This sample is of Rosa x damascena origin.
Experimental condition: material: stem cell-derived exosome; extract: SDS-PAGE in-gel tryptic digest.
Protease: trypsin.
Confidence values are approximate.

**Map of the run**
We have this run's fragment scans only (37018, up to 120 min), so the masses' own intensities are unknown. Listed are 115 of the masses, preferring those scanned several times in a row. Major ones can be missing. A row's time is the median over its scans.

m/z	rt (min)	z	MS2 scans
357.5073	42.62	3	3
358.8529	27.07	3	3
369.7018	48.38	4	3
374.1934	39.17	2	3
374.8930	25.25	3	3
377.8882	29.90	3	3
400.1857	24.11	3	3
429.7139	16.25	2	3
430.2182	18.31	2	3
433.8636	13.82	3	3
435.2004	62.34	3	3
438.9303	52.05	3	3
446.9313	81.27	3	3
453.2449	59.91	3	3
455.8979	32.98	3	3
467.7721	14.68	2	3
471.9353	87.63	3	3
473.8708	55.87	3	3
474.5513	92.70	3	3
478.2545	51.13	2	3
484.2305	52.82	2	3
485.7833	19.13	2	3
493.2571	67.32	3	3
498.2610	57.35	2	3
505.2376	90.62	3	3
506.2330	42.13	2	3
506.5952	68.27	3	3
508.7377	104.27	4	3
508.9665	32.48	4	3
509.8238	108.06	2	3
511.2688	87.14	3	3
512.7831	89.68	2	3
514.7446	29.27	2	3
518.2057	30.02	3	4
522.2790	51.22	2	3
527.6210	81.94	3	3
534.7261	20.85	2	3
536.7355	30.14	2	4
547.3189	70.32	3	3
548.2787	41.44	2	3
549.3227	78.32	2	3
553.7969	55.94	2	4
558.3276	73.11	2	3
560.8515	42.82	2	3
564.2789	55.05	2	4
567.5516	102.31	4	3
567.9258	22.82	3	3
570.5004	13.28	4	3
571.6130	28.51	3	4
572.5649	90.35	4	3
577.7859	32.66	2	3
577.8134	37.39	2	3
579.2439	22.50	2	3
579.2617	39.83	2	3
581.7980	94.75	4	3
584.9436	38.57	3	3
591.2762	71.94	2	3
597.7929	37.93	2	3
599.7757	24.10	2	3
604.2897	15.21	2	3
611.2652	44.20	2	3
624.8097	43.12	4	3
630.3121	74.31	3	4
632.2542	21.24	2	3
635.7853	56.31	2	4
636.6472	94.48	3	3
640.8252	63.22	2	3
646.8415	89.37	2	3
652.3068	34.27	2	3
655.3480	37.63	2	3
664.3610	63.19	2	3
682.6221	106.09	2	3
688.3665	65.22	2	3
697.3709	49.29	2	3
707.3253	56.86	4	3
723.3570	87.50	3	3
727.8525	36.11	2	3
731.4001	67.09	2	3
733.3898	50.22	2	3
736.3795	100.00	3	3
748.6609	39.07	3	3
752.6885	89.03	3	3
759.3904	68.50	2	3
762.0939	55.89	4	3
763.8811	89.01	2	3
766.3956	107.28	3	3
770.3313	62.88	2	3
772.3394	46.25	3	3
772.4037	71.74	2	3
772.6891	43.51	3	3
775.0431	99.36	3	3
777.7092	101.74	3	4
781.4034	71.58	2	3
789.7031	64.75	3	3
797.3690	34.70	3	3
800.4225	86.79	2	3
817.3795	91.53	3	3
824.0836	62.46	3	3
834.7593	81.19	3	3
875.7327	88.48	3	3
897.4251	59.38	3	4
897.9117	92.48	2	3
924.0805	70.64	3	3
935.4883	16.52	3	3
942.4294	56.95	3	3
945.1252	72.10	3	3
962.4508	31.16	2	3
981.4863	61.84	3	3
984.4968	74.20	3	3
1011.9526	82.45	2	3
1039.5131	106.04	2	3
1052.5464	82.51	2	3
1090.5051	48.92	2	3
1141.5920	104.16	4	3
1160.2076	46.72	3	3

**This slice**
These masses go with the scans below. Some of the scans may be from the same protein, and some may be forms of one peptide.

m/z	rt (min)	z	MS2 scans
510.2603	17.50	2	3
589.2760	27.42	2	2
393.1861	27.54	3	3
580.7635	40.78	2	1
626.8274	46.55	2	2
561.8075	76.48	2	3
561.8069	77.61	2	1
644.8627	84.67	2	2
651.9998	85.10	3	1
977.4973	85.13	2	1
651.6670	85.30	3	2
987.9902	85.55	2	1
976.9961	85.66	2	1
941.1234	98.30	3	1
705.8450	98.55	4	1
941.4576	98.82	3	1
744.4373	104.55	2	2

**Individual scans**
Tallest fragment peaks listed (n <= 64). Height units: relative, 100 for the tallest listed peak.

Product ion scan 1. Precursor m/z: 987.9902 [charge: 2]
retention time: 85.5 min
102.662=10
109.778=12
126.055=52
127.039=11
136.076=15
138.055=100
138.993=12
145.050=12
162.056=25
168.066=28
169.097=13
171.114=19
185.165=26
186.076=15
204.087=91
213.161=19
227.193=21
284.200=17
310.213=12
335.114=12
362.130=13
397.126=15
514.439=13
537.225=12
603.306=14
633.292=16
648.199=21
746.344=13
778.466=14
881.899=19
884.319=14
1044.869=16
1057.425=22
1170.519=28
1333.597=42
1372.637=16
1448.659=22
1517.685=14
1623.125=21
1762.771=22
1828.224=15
Ions assigned:
603.31 → y6
1057.43 → y10
1170.52 → y11 +L
1333.60 → y12 +Y
1517.69 → y14 +LA
1762.77 → y17 +ASS
881.90 → y17++
213.16 → b2 +LV
284.20 → b3 +A
1372.64 → b13
185.17 → a2
136.08 → imm(Y)
Putative peptide: LVASSLAYLSESEPSSGQK with a sodium ion in place of a proton (+21.982 Da) (unlocalised)
Posterior probability: 40%

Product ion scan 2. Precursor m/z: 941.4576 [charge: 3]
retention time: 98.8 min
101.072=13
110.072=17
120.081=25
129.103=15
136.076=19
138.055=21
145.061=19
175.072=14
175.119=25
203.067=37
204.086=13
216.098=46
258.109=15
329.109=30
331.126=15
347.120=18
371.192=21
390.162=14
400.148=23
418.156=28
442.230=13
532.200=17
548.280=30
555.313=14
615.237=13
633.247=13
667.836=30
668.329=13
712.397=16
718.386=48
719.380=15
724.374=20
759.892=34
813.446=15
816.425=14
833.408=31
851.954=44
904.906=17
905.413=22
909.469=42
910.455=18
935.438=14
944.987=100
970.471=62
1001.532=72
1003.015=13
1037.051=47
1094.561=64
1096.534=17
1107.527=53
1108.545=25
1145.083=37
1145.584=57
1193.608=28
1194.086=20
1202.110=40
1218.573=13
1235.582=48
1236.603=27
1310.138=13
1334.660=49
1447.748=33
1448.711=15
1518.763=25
Ions assigned:
175.12 → y1 +R
548.28 → y5
718.39 → y7 +AV
833.41 → y8 +D
970.47 → y9 +H
1107.53 → y10 +H
1235.58 → y11 +Q
1334.66 → y12 +V
667.84 → y12++
1447.75 → y13 +I
724.37 → y13++
759.89 → y14++ +A
851.95 → y16++ +AL
909.47 → y17++ +D
944.99 → y18++ +A
1001.53 → y19++ +L
1037.05 → y20++ +A
1094.56 → y21++ +D
1145.08 → y22++ +T
1202.11 → y23++ +N
203.07 → b2 +SD
347.12 → b4 +SG
418.16 → b5 +A
532.20 → b6 +N
633.25 → b7 +T
1218.57 → y11-NH3
329.11 → b4-H2O
400.15 → b5-H2O
615.24 → b7-H2O
175.07 → a2
390.16 → a5
145.06 → internal SG
216.10 → internal NT
258.11 → internal ADA
331.13 → internal NTD
371.19 → internal DALA
101.07 → imm(Q)
110.07 → imm(H)
1145.58 → y22++ M+1
Putative peptide: SDSGANTDALADALAIVQHHDAVSGTQR at M+2
Posterior probability: 99%

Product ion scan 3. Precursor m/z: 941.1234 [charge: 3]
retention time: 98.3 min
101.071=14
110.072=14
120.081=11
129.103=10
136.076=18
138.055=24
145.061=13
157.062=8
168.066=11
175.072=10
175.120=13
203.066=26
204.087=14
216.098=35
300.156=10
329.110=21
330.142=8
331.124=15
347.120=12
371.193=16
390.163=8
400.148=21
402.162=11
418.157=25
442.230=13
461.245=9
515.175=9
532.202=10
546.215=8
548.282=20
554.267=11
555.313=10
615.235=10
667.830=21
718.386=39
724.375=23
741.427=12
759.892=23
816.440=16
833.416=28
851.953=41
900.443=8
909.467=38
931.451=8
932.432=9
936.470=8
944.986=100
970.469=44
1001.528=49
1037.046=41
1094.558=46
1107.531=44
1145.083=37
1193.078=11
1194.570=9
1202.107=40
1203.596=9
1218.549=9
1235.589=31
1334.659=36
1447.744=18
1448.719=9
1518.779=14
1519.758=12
Ions assigned:
175.12 → y1 +R
461.25 → y4 +GTQ
548.28 → y5 +S
718.39 → y7 +AV
833.42 → y8 +D
970.47 → y9 +H
1107.53 → y10 +H
554.27 → y10++
1235.59 → y11 +Q
1334.66 → y12 +V
667.83 → y12++
1447.74 → y13 +I
724.38 → y13++
1518.78 → y14 +A
759.89 → y14++
816.44 → y15++ +L
851.95 → y16++ +A
909.47 → y17++ +D
944.99 → y18++ +A
1001.53 → y19++ +L
1037.05 → y20++ +A
1094.56 → y21++ +D
1145.08 → y22++ +T
1202.11 → y23++ +N
203.07 → b2 +SD
347.12 → b4 +SG
418.16 → b5 +A
532.20 → b6 +N
936.47 → y18-NH3++
329.11 → b4-H2O
400.15 → b5-H2O
515.18 → b6-NH3
615.24 → b7-H2O
175.07 → a2
390.16 → a5
145.06 → internal SG
216.10 → internal NT
300.16 → internal DAL
330.14 → internal SGAN
331.12 → internal NTD
371.19 → internal DALA
402.16 → internal ANTD
101.07 → imm(Q)
110.07 → imm(H)
Putative peptide: SDSGANTDALADALAIVQHHDAVSGTQR at M+1
Posterior probability: 99%

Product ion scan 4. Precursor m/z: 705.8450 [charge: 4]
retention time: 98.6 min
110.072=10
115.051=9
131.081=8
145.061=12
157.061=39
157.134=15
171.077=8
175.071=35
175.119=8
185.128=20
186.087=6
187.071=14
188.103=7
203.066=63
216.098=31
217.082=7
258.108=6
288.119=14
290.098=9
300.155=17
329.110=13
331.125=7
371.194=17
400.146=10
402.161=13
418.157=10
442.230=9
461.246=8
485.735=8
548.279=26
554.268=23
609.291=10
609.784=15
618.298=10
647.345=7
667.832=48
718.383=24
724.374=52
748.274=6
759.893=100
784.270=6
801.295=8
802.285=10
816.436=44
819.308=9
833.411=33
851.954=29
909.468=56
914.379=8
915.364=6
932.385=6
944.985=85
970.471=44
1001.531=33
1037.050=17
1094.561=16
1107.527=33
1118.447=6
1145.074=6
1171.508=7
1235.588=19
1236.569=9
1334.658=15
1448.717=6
Ions assigned:
175.12 → y1 +R
461.25 → y4 +GTQ
548.28 → y5 +S
647.35 → y6 +V
718.38 → y7 +A
833.41 → y8 +D
970.47 → y9 +H
485.74 → y9++
1107.53 → y10 +H
554.27 → y10++
1235.59 → y11 +Q
618.30 → y11++
1334.66 → y12 +V
667.83 → y12++
724.37 → y13++ +I
759.89 → y14++ +A
816.44 → y15++ +L
851.95 → y16++ +A
909.47 → y17++ +D
944.99 → y18++ +A
1001.53 → y19++ +L
1037.05 → y20++ +A
1094.56 → y21++ +D
1145.07 → y22++ +T
203.07 → b2 +SD
290.10 → b3 +S
418.16 → b5 +GA
748.27 → b8 +NTD
819.31 → b9 +A
609.29 → y11-H2O++
609.78 → y11-NH3++
329.11 → b4-H2O
400.15 → b5-H2O
801.30 → b9-H2O
802.29 → b9-NH3
914.38 → b10-H2O
915.36 → b10-NH3
175.07 → a2
145.06 → internal SG
157.13 → internal AL-CO
185.13 → internal AL
186.09 → internal AN
187.07 → internal DA
188.10 → internal NT-CO
216.10 → internal NT
217.08 → internal TD
258.11 → internal ADA
288.12 → internal TDA
300.16 → internal DAL
331.13 → internal NTD
371.19 → internal DALA
402.16 → internal ANTD
110.07 → imm(H)
Putative peptide: SDSGANTDALADALAIVQHHDAVSGTQR
Posterior probability: 99%

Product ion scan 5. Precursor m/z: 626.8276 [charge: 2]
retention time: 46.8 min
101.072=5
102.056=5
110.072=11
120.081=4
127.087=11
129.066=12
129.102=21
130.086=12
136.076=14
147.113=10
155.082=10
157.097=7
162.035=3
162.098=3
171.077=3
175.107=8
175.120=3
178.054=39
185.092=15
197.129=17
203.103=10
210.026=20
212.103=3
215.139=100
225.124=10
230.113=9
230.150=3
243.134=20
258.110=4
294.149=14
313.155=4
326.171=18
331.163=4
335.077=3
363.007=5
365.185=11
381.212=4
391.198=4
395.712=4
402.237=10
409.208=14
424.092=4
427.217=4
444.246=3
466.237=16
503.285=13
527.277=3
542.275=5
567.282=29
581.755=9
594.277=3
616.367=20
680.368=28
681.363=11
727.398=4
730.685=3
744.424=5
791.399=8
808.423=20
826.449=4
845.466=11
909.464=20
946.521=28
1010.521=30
Ions assigned:
147.11 → y1 +K
294.15 → y2 +M(+15.99)
365.19 → y3 +A
466.24 → y4 +T
567.28 → y5 +T
680.37 → y6 +L
808.42 → y7 +Q
909.46 → y8 +T
1010.52 → y9 +T
243.13 → b2 +EI
129.10 → y1-H2O
130.09 → y1-NH3
230.15 → y2-CH4SO
402.24 → y4-CH4SO
503.29 → y5-CH4SO
616.37 → y6-CH4SO
744.42 → y7-CH4SO
791.40 → y7-NH3
395.71 → y7-H2O++
946.52 → y9-CH4SO
225.12 → b2-H2O
326.17 → b3-H2O
427.22 → b4-H2O
102.06 → a1
215.14 → a2
175.11 → internal TT-CO
185.09 → internal TT-H2O
203.10 → internal TT
212.10 → internal TQ-H2O
230.11 → internal TQ
331.16 → internal TTQ
444.25 → internal ITTQ
101.07 → imm(Q)
Putative peptide: EITTQLTTAM(+15.99)K
Posterior probability: 99%

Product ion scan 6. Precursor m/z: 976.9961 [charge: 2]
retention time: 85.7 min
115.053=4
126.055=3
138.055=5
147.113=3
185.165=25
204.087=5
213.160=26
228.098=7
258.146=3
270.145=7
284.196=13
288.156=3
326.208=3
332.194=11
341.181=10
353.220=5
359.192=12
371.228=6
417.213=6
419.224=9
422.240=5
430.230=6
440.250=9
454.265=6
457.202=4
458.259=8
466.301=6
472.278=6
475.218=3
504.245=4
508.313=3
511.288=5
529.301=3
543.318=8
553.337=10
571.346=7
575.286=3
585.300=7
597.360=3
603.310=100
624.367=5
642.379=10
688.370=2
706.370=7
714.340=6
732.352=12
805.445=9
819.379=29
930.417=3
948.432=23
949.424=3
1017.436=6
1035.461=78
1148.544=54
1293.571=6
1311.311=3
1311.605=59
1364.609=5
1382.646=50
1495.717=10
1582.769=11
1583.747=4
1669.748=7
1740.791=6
Ions assigned:
147.11 → y1 +K
332.19 → y3 +GQ
419.22 → y4 +S
603.31 → y6 +PS
732.35 → y7 +E
819.38 → y8 +S
948.43 → y9 +E
1035.46 → y10 +S
1148.54 → y11 +L
1311.61 → y12 +Y
1382.65 → y13 +A
1495.72 → y14 +L
1582.77 → y15 +S
213.16 → b2 +LV
284.20 → b3 +A
371.23 → b4 +S
458.26 → b5 +S
571.35 → b6 +L
642.38 → b7 +A
805.45 → b8 +Y
258.15 → y2-NH3
585.30 → y6-H2O
714.34 → y7-H2O
930.42 → y9-H2O
1017.44 → y10-H2O
353.22 → b4-H2O
440.25 → b5-H2O
553.34 → b6-H2O
624.37 → b7-H2O
185.17 → a2
270.15 → internal SSL-H2O
288.16 → internal SSL
359.19 → internal ASSL
457.20 → internal PSSGQ
Putative peptide: LVASSLAYLSESEPSSGQK
Posterior probability: 99%

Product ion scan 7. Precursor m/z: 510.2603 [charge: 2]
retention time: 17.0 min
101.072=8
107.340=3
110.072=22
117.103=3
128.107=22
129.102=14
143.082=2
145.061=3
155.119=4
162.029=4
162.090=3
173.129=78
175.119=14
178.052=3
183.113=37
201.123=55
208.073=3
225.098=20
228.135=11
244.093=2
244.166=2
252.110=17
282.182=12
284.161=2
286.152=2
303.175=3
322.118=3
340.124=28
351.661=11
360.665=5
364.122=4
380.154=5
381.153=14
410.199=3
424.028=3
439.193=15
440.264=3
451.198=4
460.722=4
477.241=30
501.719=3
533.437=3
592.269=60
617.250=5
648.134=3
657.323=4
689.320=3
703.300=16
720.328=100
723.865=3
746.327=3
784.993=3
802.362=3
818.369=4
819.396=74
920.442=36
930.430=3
Ions assigned:
175.12 → y1 +R
303.18 → y2 +Q
477.24 → y4 +SS
592.27 → y5 +D
720.33 → y6 +Q
360.67 → y6++
819.40 → y7 +V
410.20 → y7++
920.44 → y8 +T
460.72 → y8++
201.12 → b2 +VT
286.15 → y2-NH3
703.30 → y6-NH3
351.66 → y6-H2O++
802.36 → y7-NH3
183.11 → b2-H2O
282.18 → b3-H2O
173.13 → a2
228.14 → internal VQ
244.09 → internal QD
101.07 → imm(Q)
Putative peptide: VTVQDSSQR
Posterior probability: 99%

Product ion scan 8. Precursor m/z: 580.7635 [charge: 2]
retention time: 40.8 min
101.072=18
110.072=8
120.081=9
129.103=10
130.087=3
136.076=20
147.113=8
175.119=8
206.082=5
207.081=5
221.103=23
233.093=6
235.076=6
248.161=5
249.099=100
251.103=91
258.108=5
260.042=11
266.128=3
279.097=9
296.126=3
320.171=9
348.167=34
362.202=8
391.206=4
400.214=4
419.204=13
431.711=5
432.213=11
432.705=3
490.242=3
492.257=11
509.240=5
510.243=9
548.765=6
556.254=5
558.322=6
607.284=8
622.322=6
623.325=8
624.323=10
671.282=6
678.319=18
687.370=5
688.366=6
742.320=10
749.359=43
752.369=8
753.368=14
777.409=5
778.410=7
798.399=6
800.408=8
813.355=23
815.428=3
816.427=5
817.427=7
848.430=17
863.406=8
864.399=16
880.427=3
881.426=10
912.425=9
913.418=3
Ions assigned:
175.12 → y1 +R
556.25 → y4 +YAM(+15.99)
671.28 → y5 +D
742.32 → y6 +A
813.36 → y7 +A
912.43 → y8 +V
249.10 → b2 +(-17.03)-QH
348.17 → b3 +V
419.20 → b4 +A
490.24 → b5 +A
492.26 → y4-CH4SO
607.28 → y5-CH4SO
678.32 → y6-CH4SO
749.36 → y7-CH4SO
848.43 → y8-CH4SO
221.10 → a2
320.17 → a3
391.21 → a4
548.77 → prec-CH4SO++
258.11 → internal AAD
101.07 → imm(Q)
110.07 → imm(H)
136.08 → imm(Y)
Putative peptide: (-17.03)-QHVAADYAM(+15.99)R
Posterior probability: 99%

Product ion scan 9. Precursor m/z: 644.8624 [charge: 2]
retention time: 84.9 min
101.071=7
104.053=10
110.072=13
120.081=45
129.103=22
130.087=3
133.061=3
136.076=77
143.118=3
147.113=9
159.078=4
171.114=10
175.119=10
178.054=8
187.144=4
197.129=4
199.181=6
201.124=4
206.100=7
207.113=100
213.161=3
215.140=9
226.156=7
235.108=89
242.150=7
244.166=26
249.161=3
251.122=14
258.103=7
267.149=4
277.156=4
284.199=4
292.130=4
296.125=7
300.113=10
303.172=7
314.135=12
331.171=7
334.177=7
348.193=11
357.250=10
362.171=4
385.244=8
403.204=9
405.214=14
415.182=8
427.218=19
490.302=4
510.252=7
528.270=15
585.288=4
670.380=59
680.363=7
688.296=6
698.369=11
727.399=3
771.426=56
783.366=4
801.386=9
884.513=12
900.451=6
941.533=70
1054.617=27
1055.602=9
Ions assigned:
147.11 → y1 +K
244.17 → y2 +P
357.25 → y3 +L
670.38 → y6 +PSE
771.43 → y7 +T
884.51 → y8 +I
941.53 → y9 +G
1054.62 → y10 +L
235.11 → b2 +AY
348.19 → b3 +L
405.21 → b4 +G
129.10 → y1-H2O
130.09 → y1-NH3
226.16 → y2-H2O
207.11 → a2
143.12 → internal LG-CO
171.11 → internal LG
187.14 → internal IT-CO
197.13 → internal IT-H2O
215.14 → internal IT
249.16 → internal YL-CO
277.16 → internal YL
284.20 → internal LGI
296.13 → internal PSE-H2O
314.14 → internal PSE
334.18 → internal YLG
385.24 → internal LGIT
415.18 → internal TPSE
427.22 → internal PSEL
136.08 → imm(Y)
Putative peptide: AYLGITPSELPK
Posterior probability: 99%

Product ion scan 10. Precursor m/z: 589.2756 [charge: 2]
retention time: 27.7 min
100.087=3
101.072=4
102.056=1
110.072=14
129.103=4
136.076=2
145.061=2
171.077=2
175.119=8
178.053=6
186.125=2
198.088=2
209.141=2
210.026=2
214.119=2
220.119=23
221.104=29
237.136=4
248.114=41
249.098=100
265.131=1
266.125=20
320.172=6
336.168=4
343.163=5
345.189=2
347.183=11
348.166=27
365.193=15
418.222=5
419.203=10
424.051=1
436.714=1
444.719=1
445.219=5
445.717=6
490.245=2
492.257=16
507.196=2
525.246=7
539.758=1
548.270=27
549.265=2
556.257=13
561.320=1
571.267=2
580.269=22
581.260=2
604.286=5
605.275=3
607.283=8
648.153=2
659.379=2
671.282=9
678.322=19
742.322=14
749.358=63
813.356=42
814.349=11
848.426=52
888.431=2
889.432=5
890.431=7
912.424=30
Compared with scan 8, the neutral mass is about 17.02 Da heavier. Recurring here: that scan's y1, y4, y5, y6, y7 and y8. Shifted by that mass: that scan's b2 to 266.13, b3 to 365.19.
Ions assigned:
175.12 → y1 +R
556.26 → y4 +YAM(+15.99)
671.28 → y5 +D
742.32 → y6 +A
813.36 → y7 +A
912.42 → y8 +V
525.25 → y9++ +H
266.13 → b2 +QH
365.19 → b3 +V
492.26 → y4-CH4SO
607.28 → y5-CH4SO
678.32 → y6-CH4SO
749.36 → y7-CH4SO
848.43 → y8-CH4SO
248.11 → b2-H2O
249.10 → b2-NH3
347.18 → b3-H2O
348.17 → b3-NH3
418.22 → b4-H2O
419.20 → b4-NH3
490.25 → b5-NH3
604.29 → b6-H2O
101.07 → a1
580.27 → prec-H2O++
209.14 → internal HV-CO
237.14 → internal HV
110.07 → imm(H)
136.08 → imm(Y)
Putative peptide: QHVAADYAM(+15.99)R
Posterior probability: 99%

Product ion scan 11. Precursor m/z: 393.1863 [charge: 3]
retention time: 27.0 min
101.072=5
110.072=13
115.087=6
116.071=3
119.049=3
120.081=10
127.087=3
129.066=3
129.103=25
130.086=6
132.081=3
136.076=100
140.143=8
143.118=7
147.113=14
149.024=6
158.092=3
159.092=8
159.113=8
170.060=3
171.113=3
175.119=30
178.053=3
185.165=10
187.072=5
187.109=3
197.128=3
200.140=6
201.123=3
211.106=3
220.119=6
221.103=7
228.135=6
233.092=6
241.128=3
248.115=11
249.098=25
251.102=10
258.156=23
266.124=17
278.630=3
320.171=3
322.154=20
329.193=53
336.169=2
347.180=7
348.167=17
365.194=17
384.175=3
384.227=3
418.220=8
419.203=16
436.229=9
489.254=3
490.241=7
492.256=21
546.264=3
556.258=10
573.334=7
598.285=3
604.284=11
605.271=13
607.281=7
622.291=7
Same neutral mass as scan 10, at another charge. Shared peaks include scan 10's b2, b3, y1 and y4.
Ions assigned:
175.12 → y1 +R
322.15 → y2 +M(+15.99)
556.26 → y4 +YA
278.63 → y4++
266.12 → b2 +QH
365.19 → b3 +V
436.23 → b4 +A
622.29 → b6 +AD
158.09 → y1-NH3
258.16 → y2-CH4SO
329.19 → y3-CH4SO
492.26 → y4-CH4SO
607.28 → y5-CH4SO
248.12 → b2-H2O
249.10 → b2-NH3
347.18 → b3-H2O
348.17 → b3-NH3
418.22 → b4-H2O
419.20 → b4-NH3
489.25 → b5-H2O
490.24 → b5-NH3
604.28 → b6-H2O
605.27 → b6-NH3
384.18 → b7-H2O++
101.07 → a1
143.12 → internal VA-CO
171.11 → internal VA
187.07 → internal AD
110.07 → imm(H)
136.08 → imm(Y)
Putative peptide: QHVAADYAM(+15.99)R
Posterior probability: 99%

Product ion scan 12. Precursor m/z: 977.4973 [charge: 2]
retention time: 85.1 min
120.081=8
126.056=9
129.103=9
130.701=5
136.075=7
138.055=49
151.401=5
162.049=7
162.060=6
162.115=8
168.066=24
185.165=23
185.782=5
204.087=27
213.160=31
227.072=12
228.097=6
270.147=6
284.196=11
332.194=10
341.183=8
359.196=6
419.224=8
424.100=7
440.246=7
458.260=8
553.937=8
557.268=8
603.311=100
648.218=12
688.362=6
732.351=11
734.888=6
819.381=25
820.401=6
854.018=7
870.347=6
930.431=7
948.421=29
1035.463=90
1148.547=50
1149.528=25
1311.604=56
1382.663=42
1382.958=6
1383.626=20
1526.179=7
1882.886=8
Ions assigned:
332.19 → y3 +GQK
419.22 → y4 +S
603.31 → y6 +PS
732.35 → y7 +E
819.38 → y8 +S
948.42 → y9 +E
1035.46 → y10 +S
1148.55 → y11 +L
1311.60 → y12 +Y
1382.66 → y13 +A
213.16 → b2 +LV
284.20 → b3 +A
458.26 → b5 +SS
129.10 → y1-H2O
930.43 → y9-H2O
440.25 → b5-H2O
185.17 → a2
136.08 → imm(Y)
Putative peptide: LVASSLAYLSESEPSSGQK at M+1
Posterior probability: 99%

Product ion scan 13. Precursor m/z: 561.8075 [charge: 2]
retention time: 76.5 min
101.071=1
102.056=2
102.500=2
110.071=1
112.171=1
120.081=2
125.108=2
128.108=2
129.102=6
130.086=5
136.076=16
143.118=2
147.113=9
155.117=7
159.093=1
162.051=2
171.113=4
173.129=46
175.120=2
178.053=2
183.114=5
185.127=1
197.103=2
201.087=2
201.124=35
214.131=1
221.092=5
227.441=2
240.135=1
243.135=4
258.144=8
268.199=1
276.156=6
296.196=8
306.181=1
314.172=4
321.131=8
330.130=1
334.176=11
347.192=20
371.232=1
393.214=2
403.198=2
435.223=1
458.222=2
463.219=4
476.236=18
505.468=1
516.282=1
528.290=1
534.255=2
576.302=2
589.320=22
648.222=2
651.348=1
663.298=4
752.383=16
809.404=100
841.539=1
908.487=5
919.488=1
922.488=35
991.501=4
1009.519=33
Ions assigned:
147.11 → y1 +K
276.16 → y2 +E
347.19 → y3 +A
476.24 → y4 +E
589.32 → y5 +L
752.38 → y6 +Y
809.40 → y7 +G
922.49 → y8 +I
1009.52 → y9 +S
201.12 → b2 +LS
371.23 → b4 +IG
129.10 → y1-H2O
130.09 → y1-NH3
258.14 → y2-H2O
458.22 → y4-H2O
183.11 → b2-H2O
296.20 → b3-H2O
516.28 → b5-H2O
173.13 → a2
143.12 → internal IG-CO
171.11 → internal IG
201.09 → internal EA
221.09 → internal GY
243.14 → internal LE
314.17 → internal LEA
330.13 → internal EAE
334.18 → internal IGY
463.22 → internal GYLE
102.06 → imm(E)
136.08 → imm(Y)
Putative peptide: LSIGYLEAEK
Posterior probability: 99%

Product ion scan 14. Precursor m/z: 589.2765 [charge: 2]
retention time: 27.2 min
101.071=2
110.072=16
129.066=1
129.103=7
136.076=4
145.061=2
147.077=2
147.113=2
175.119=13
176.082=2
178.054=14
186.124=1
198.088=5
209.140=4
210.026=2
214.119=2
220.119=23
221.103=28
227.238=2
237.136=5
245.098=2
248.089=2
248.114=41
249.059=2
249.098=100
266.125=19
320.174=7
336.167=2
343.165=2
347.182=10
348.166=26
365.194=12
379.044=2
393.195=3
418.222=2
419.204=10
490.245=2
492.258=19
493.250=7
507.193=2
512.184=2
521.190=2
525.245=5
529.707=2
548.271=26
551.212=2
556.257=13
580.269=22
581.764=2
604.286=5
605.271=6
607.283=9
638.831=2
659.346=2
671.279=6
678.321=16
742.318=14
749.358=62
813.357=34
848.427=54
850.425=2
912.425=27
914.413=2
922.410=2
The same neutral mass as scan 11, in a different charge state and at about the same time. Shared peaks include scan 11's b2, b3, y1 and y4.
Ions assigned:
175.12 → y1 +R
393.20 → y3 +AM(+15.99)
556.26 → y4 +Y
671.28 → y5 +D
742.32 → y6 +A
813.36 → y7 +A
912.43 → y8 +V
525.25 → y9++ +H
266.13 → b2 +QH
365.19 → b3 +V
492.26 → y4-CH4SO
607.28 → y5-CH4SO
678.32 → y6-CH4SO
749.36 → y7-CH4SO
848.43 → y8-CH4SO
493.25 → y9-CH4SO++
248.11 → b2-H2O
249.10 → b2-NH3
347.18 → b3-H2O
348.17 → b3-NH3
418.22 → b4-H2O
419.20 → b4-NH3
490.25 → b5-NH3
604.29 → b6-H2O
605.27 → b6-NH3
101.07 → a1
580.27 → prec-H2O++
209.14 → internal HV-CO
237.14 → internal HV
110.07 → imm(H)
136.08 → imm(Y)
Putative peptide: QHVAADYAM(+15.99)R
Posterior probability: 99%

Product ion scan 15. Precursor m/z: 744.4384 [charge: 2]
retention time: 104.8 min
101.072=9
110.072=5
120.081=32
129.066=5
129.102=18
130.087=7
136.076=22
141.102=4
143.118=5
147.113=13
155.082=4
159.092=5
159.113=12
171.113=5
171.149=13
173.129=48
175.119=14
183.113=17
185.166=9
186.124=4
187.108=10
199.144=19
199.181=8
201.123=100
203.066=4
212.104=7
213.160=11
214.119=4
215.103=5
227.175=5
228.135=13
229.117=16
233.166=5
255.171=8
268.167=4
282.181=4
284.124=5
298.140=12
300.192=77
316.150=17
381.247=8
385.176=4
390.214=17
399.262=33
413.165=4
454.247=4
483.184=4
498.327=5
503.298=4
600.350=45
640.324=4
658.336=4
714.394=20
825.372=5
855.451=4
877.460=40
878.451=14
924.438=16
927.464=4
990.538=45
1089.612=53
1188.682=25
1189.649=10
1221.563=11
Ions assigned:
147.11 → y1 +K
390.21 → y3 +GW
503.30 → y4 +L
600.35 → y5 +P
714.39 → y6 +N
877.46 → y7 +Y
990.54 → y8 +I
1089.61 → y9 +V
1188.68 → y10 +V
201.12 → b2 +SL
300.19 → b3 +V
399.26 → b4 +V
498.33 → b5 +V
129.10 → y1-H2O
130.09 → y1-NH3
183.11 → b2-H2O
282.18 → b3-H2O
381.25 → b4-H2O
173.13 → a2
143.12 → internal LG-CO
171.11 → internal LG
171.15 → internal VV-CO
185.17 → internal LV-CO
199.14 → internal VV
212.10 → internal NP
213.16 → internal LV
268.17 → internal PLG
454.25 → internal PLGW
136.08 → imm(Y)
159.09 → imm(W)
Putative peptide: SLVVVIYNPLGWK
Posterior probability: 99%

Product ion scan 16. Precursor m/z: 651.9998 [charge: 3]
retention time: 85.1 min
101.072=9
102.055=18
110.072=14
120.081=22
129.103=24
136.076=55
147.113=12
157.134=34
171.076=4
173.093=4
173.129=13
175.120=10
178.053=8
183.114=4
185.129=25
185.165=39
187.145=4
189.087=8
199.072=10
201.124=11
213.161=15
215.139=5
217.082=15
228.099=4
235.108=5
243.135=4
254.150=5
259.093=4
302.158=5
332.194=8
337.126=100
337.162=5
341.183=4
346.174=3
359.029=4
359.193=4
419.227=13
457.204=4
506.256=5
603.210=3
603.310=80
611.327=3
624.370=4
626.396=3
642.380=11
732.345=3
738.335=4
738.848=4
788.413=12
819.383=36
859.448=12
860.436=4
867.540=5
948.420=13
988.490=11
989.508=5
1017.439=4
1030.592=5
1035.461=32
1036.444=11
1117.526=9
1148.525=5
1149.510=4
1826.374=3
Ions assigned:
147.11 → y1 +K
332.19 → y3 +GQ
419.23 → y4 +S
506.26 → y5 +S
603.31 → y6 +P
302.16 → y6++
732.35 → y7 +E
819.38 → y8 +S
948.42 → y9 +E
1035.46 → y10 +S
1148.53 → y11 +L
213.16 → b2 +LV
642.38 → b7
129.10 → y1-H2O
1017.44 → y10-H2O
624.37 → b7-H2O
185.17 → a2
157.13 → internal LA-CO
173.13 → internal SL-CO
183.11 → internal SL-H2O
185.13 → internal LA
189.09 → internal SE-CO
199.07 → internal SE-H2O
201.12 → internal SL
217.08 → internal SE
235.11 → internal AY
359.19 → internal ASSL
457.20 → internal PSSGQ
101.07 → imm(Q)
102.06 → imm(E)
136.08 → imm(Y)
Putative peptide: LVASSLAYLSESEPSSGQK at M+1
Posterior probability: 99%

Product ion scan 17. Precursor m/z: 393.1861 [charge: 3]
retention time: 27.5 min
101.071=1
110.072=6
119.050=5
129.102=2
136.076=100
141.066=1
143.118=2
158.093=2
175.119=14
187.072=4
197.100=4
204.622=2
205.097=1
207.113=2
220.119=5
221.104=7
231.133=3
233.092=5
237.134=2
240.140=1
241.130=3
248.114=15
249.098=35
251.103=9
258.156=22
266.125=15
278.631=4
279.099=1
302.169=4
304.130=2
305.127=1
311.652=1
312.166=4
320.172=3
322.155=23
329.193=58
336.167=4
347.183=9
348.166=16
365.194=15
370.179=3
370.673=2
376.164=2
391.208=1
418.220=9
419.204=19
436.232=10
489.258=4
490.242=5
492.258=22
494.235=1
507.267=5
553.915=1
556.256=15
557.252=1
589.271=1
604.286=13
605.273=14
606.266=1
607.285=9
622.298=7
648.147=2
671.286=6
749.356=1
Same neutral mass as scan 10, at another charge and at about the same time. Recurring here: scan 10's b2, b3, y1, y4 and y5.
Ions assigned:
175.12 → y1 +R
322.16 → y2 +M(+15.99)
197.10 → y3++ +A
556.26 → y4 +Y
278.63 → y4++
671.29 → y5 +D
266.13 → b2 +QH
365.19 → b3 +V
436.23 → b4 +A
507.27 → b5 +A
622.30 → b6 +D
311.65 → b6++
158.09 → y1-NH3
258.16 → y2-CH4SO
305.13 → y2-NH3
329.19 → y3-CH4SO
376.16 → y3-NH3
492.26 → y4-CH4SO
607.29 → y5-CH4SO
749.36 → y7-CH4SO
248.11 → b2-H2O
249.10 → b2-NH3
347.18 → b3-H2O
348.17 → b3-NH3
418.22 → b4-H2O
419.20 → b4-NH3
489.26 → b5-H2O
490.24 → b5-NH3
604.29 → b6-H2O
605.27 → b6-NH3
101.07 → a1
589.27 → prec++
187.07 → internal AD
237.13 → internal HV
251.10 → internal DY-CO
279.10 → internal DY
110.07 → imm(H)
136.08 → imm(Y)
Putative peptide: QHVAADYAM(+15.99)R
Posterior probability: 99%

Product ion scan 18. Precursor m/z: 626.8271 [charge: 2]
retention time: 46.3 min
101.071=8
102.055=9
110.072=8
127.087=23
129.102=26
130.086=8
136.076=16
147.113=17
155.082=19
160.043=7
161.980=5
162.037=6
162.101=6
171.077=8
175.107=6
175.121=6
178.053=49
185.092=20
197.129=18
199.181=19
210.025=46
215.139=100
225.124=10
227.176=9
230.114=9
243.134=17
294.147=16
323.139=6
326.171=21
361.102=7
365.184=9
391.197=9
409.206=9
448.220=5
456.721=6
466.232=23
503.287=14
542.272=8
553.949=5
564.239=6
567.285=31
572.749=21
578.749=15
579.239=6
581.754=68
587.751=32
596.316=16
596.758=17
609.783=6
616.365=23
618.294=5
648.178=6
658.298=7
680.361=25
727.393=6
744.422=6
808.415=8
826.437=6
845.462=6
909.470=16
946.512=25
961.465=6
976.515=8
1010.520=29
The same precursor as scan 5. The peaks in common include that scan's y2, y3, y4, y5, y6, y7, y8 and y9.
Ions assigned:
147.11 → y1 +K
294.15 → y2 +M(+15.99)
365.18 → y3 +A
466.23 → y4 +T
567.29 → y5 +T
680.36 → y6 +L
808.42 → y7 +Q
909.47 → y8 +T
1010.52 → y9 +T
243.13 → b2 +EI
129.10 → y1-H2O
130.09 → y1-NH3
448.22 → y4-H2O
616.37 → y6-CH4SO
744.42 → y7-CH4SO
946.51 → y9-CH4SO
225.12 → b2-H2O
326.17 → b3-H2O
102.06 → a1
215.14 → a2
101.07 → imm(Q)
Putative peptide: EITTQLTTAM(+15.99)K
Posterior probability: 99%

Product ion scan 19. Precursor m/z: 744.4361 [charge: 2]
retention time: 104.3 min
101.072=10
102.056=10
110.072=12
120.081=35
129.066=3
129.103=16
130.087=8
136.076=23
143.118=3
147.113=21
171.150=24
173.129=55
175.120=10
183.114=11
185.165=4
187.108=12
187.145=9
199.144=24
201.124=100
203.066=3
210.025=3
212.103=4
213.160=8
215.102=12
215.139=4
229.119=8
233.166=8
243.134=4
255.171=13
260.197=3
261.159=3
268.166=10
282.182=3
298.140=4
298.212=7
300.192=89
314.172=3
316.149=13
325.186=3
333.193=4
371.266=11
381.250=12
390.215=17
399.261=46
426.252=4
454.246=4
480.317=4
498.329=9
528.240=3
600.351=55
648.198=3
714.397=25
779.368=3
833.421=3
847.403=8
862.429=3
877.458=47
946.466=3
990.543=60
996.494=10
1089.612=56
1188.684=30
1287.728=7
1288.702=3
Same precursor as scan 15. The peaks in common include scan 15's y1, y3, y5, y6, y7, y8, y9 and y10.
Ions assigned:
147.11 → y1 +K
333.19 → y2 +W
390.22 → y3 +G
600.35 → y5 +PL
714.40 → y6 +N
877.46 → y7 +Y
990.54 → y8 +I
1089.61 → y9 +V
1188.68 → y10 +V
201.12 → b2 +SL
300.19 → b3 +V
399.26 → b4 +V
498.33 → b5 +V
129.10 → y1-H2O
130.09 → y1-NH3
183.11 → b2-H2O
282.18 → b3-H2O
381.25 → b4-H2O
480.32 → b5-H2O
173.13 → a2
371.27 → a4
171.15 → internal VV-CO
185.17 → internal LV-CO
199.14 → internal VV
212.10 → internal NP
213.16 → internal LV
268.17 → internal PLG
298.21 → internal VVV
325.19 → internal NPL
454.25 → internal PLGW
136.08 → imm(Y)
Putative peptide: SLVVVIYNPLGWK
Posterior probability: 99%

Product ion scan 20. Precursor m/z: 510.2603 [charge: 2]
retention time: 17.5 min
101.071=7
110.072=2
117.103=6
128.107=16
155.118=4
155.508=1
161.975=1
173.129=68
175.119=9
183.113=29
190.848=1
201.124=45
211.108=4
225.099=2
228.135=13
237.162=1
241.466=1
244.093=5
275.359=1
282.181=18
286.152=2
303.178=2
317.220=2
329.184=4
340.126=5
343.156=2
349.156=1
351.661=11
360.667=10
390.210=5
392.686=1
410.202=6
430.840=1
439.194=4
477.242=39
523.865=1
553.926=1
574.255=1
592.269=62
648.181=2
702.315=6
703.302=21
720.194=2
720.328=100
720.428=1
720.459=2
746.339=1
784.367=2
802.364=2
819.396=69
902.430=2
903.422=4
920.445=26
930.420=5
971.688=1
The same precursor as scan 7. The peaks in common include scan 7's y2, y4, y5, y6, y6++, y7, y7++ and y8.
Ions assigned:
175.12 → y1 +R
303.18 → y2 +Q
390.21 → y3 +S
477.24 → y4 +S
592.27 → y5 +D
720.33 → y6 +Q
360.67 → y6++
819.40 → y7 +V
410.20 → y7++
920.45 → y8 +T
201.12 → b2 +VT
286.15 → y2-NH3
574.26 → y5-H2O
702.32 → y6-H2O
703.30 → y6-NH3
351.66 → y6-H2O++
802.36 → y7-NH3
902.43 → y8-H2O
903.42 → y8-NH3
183.11 → b2-H2O
282.18 → b3-H2O
173.13 → a2
228.14 → internal VQ
244.09 → internal QD
329.18 → internal TVQ
101.07 → imm(Q)
Putative peptide: VTVQDSSQR
Posterior probability: 99%

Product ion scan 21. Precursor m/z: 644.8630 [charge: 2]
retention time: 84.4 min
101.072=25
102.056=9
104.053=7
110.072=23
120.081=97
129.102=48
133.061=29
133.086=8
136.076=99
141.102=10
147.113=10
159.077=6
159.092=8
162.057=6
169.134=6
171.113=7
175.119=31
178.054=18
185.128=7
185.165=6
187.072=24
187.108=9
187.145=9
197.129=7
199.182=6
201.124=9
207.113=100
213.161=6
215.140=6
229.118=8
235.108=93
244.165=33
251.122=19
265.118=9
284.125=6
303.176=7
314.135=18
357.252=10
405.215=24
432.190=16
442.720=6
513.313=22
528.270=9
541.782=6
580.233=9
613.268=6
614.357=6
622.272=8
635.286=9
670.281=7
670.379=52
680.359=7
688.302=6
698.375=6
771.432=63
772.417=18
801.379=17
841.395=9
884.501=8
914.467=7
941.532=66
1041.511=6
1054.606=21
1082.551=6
The same precursor as scan 9. Recurring here: that scan's y1, y2, y3, y6, y7, y8, y9 and y10.
Ions assigned:
147.11 → y1 +K
244.17 → y2 +P
357.25 → y3 +L
670.38 → y6 +PSE
771.43 → y7 +T
884.50 → y8 +I
941.53 → y9 +G
1054.61 → y10 +L
235.11 → b2 +AY
405.22 → b4 +LG
129.10 → y1-H2O
914.47 → b9-H2O
207.11 → a2
171.11 → internal LG
187.15 → internal IT-CO
197.13 → internal IT-H2O
215.14 → internal IT
314.14 → internal PSE
102.06 → imm(E)
136.08 → imm(Y)
Putative peptide: AYLGITPSELPK
Posterior probability: 99%

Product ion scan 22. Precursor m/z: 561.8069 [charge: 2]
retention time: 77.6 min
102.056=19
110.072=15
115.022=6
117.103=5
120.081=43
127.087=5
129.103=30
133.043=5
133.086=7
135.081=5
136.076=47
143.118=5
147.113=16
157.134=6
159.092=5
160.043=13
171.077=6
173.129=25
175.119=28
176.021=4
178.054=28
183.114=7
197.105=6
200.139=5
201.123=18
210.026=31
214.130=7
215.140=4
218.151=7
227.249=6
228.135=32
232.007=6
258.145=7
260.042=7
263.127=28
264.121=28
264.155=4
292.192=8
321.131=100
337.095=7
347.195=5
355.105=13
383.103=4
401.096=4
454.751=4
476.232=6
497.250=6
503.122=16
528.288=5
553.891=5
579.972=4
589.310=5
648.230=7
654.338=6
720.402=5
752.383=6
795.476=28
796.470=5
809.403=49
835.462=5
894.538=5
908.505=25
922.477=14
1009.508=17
The same precursor as scan 13. The peaks in common include that scan's y1, y3, y4, y5, y6, y7, y8 and y9.
Ions assigned:
147.11 → y1 +K
347.20 → y3 +AE
476.23 → y4 +E
589.31 → y5 +L
752.38 → y6 +Y
809.40 → y7 +G
922.48 → y8 +I
1009.51 → y9 +S
201.12 → b2 +LS
129.10 → y1-H2O
258.15 → y2-H2O
183.11 → b2-H2O
173.13 → a2
102.06 → imm(E)
136.08 → imm(Y)
Putative peptide: LSIGYLEAEK
Posterior probability: 99%

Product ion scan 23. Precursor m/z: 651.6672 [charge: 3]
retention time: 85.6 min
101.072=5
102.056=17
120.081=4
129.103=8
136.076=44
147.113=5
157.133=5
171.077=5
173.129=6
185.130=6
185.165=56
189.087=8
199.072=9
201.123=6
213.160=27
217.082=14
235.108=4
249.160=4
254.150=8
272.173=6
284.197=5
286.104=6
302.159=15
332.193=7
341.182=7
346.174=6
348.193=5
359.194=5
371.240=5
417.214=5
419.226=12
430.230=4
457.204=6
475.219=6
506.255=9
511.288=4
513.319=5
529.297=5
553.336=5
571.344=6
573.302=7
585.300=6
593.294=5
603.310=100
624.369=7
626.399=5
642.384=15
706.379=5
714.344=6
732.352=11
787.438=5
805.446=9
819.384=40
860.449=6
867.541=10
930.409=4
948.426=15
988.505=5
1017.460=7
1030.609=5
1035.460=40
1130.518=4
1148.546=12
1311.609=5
Same neutral mass as scan 6, at another charge and at about the same time. Recurring here: scan 6's y4, y6, y7, y8, y9, y10, y11 and y12.
Ions assigned:
147.11 → y1 +K
332.19 → y3 +GQ
419.23 → y4 +S
506.26 → y5 +S
603.31 → y6 +P
302.16 → y6++
732.35 → y7 +E
819.38 → y8 +S
948.43 → y9 +E
1035.46 → y10 +S
1148.55 → y11 +L
1311.61 → y12 +Y
213.16 → b2 +LV
284.20 → b3 +A
571.34 → b6 +SSL
642.38 → b7 +A
805.45 → b8 +Y
129.10 → y1-H2O
585.30 → y6-H2O
714.34 → y7-H2O
930.41 → y9-H2O
553.34 → b6-H2O
624.37 → b7-H2O
787.44 → b8-H2O
185.17 → a2
157.13 → internal LA-CO
173.13 → internal SL-CO
185.13 → internal LA
189.09 → internal SE-CO
199.07 → internal SE-H2O
201.12 → internal SL
217.08 → internal SE
235.11 → internal AY
348.19 → internal LAY
359.19 → internal ASSL
457.20 → internal PSSGQ
101.07 → imm(Q)
102.06 → imm(E)
136.08 → imm(Y)
Putative peptide: LVASSLAYLSESEPSSGQK
Posterior probability: 99%
Probable co-eluting peptide: EESPLLIGQQSTVSDVPR (3+, m/z 652.34): y2 272.17, y3 371.24, y5 573.30, y8 860.45, y9 988.51

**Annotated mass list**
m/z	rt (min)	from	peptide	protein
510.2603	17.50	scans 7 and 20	VTVQDSSQR	Alpha-mannosidase (A0A2P6S6R7)
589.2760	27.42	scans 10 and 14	QHVAADYAM(+15.99)R	Alpha-mannosidase (A0A2P6S6R7)
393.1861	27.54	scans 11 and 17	QHVAADYAM(+15.99)R	Alpha-mannosidase (A0A2P6S6R7)
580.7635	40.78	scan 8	(-17.03)-QHVAADYAM(+15.99)R	Alpha-mannosidase (A0A2P6S6R7)
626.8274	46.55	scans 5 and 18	EITTQLTTAM(+15.99)K	Alpha-mannosidase (A0A2P6S6R7)
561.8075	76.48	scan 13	LSIGYLEAEK	Alpha-mannosidase (A0A2P6S6R7)
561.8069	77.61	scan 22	LSIGYLEAEK	Alpha-mannosidase (A0A2P6S6R7)
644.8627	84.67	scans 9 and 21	AYLGITPSELPK	Alpha-mannosidase (A0A2P6S6R7)
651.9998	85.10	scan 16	LVASSLAYLSESEPSSGQK at M+1	Alpha-mannosidase (A0A2P6S6R7)
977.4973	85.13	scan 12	LVASSLAYLSESEPSSGQK at M+1	Alpha-mannosidase (A0A2P6S6R7)
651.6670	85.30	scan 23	LVASSLAYLSESEPSSGQK	Alpha-mannosidase (A0A2P6S6R7)
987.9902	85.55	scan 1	LVASSLAYLSESEPSSGQK with a sodium ion in place of a proton (+21.982 Da) (unlocalised) (only a guess)	Alpha-mannosidase (A0A2P6S6R7), if the peptide is right
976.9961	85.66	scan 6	LVASSLAYLSESEPSSGQK	Alpha-mannosidase (A0A2P6S6R7)
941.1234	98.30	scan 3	SDSGANTDALADALAIVQHHDAVSGTQR at M+1	Alpha-mannosidase (A0A2P6S6R7)
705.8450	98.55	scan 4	SDSGANTDALADALAIVQHHDAVSGTQR	Alpha-mannosidase (A0A2P6S6R7)
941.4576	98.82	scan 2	SDSGANTDALADALAIVQHHDAVSGTQR at M+2	Alpha-mannosidase (A0A2P6S6R7)
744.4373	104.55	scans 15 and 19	SLVVVIYNPLGWK	Alpha-mannosidase (A0A2P6S6R7)

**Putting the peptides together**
- Scans 2, 3, 4, 5, 6, 7, 8, 9, 10, 11, 12, 13, 14, 15, 16, 17, 18, 19, 20, 21, 22 and 23: 8 peptides of Alpha-mannosidase (RchiOBHm_Chr2g0176491, A0A2P6S6R7, Rosa chinensis). These scans cover residues 393-459, 488-500, 514-522, 545-556 and 725-735 of its 1021 residues. Scan 1 may belong here too.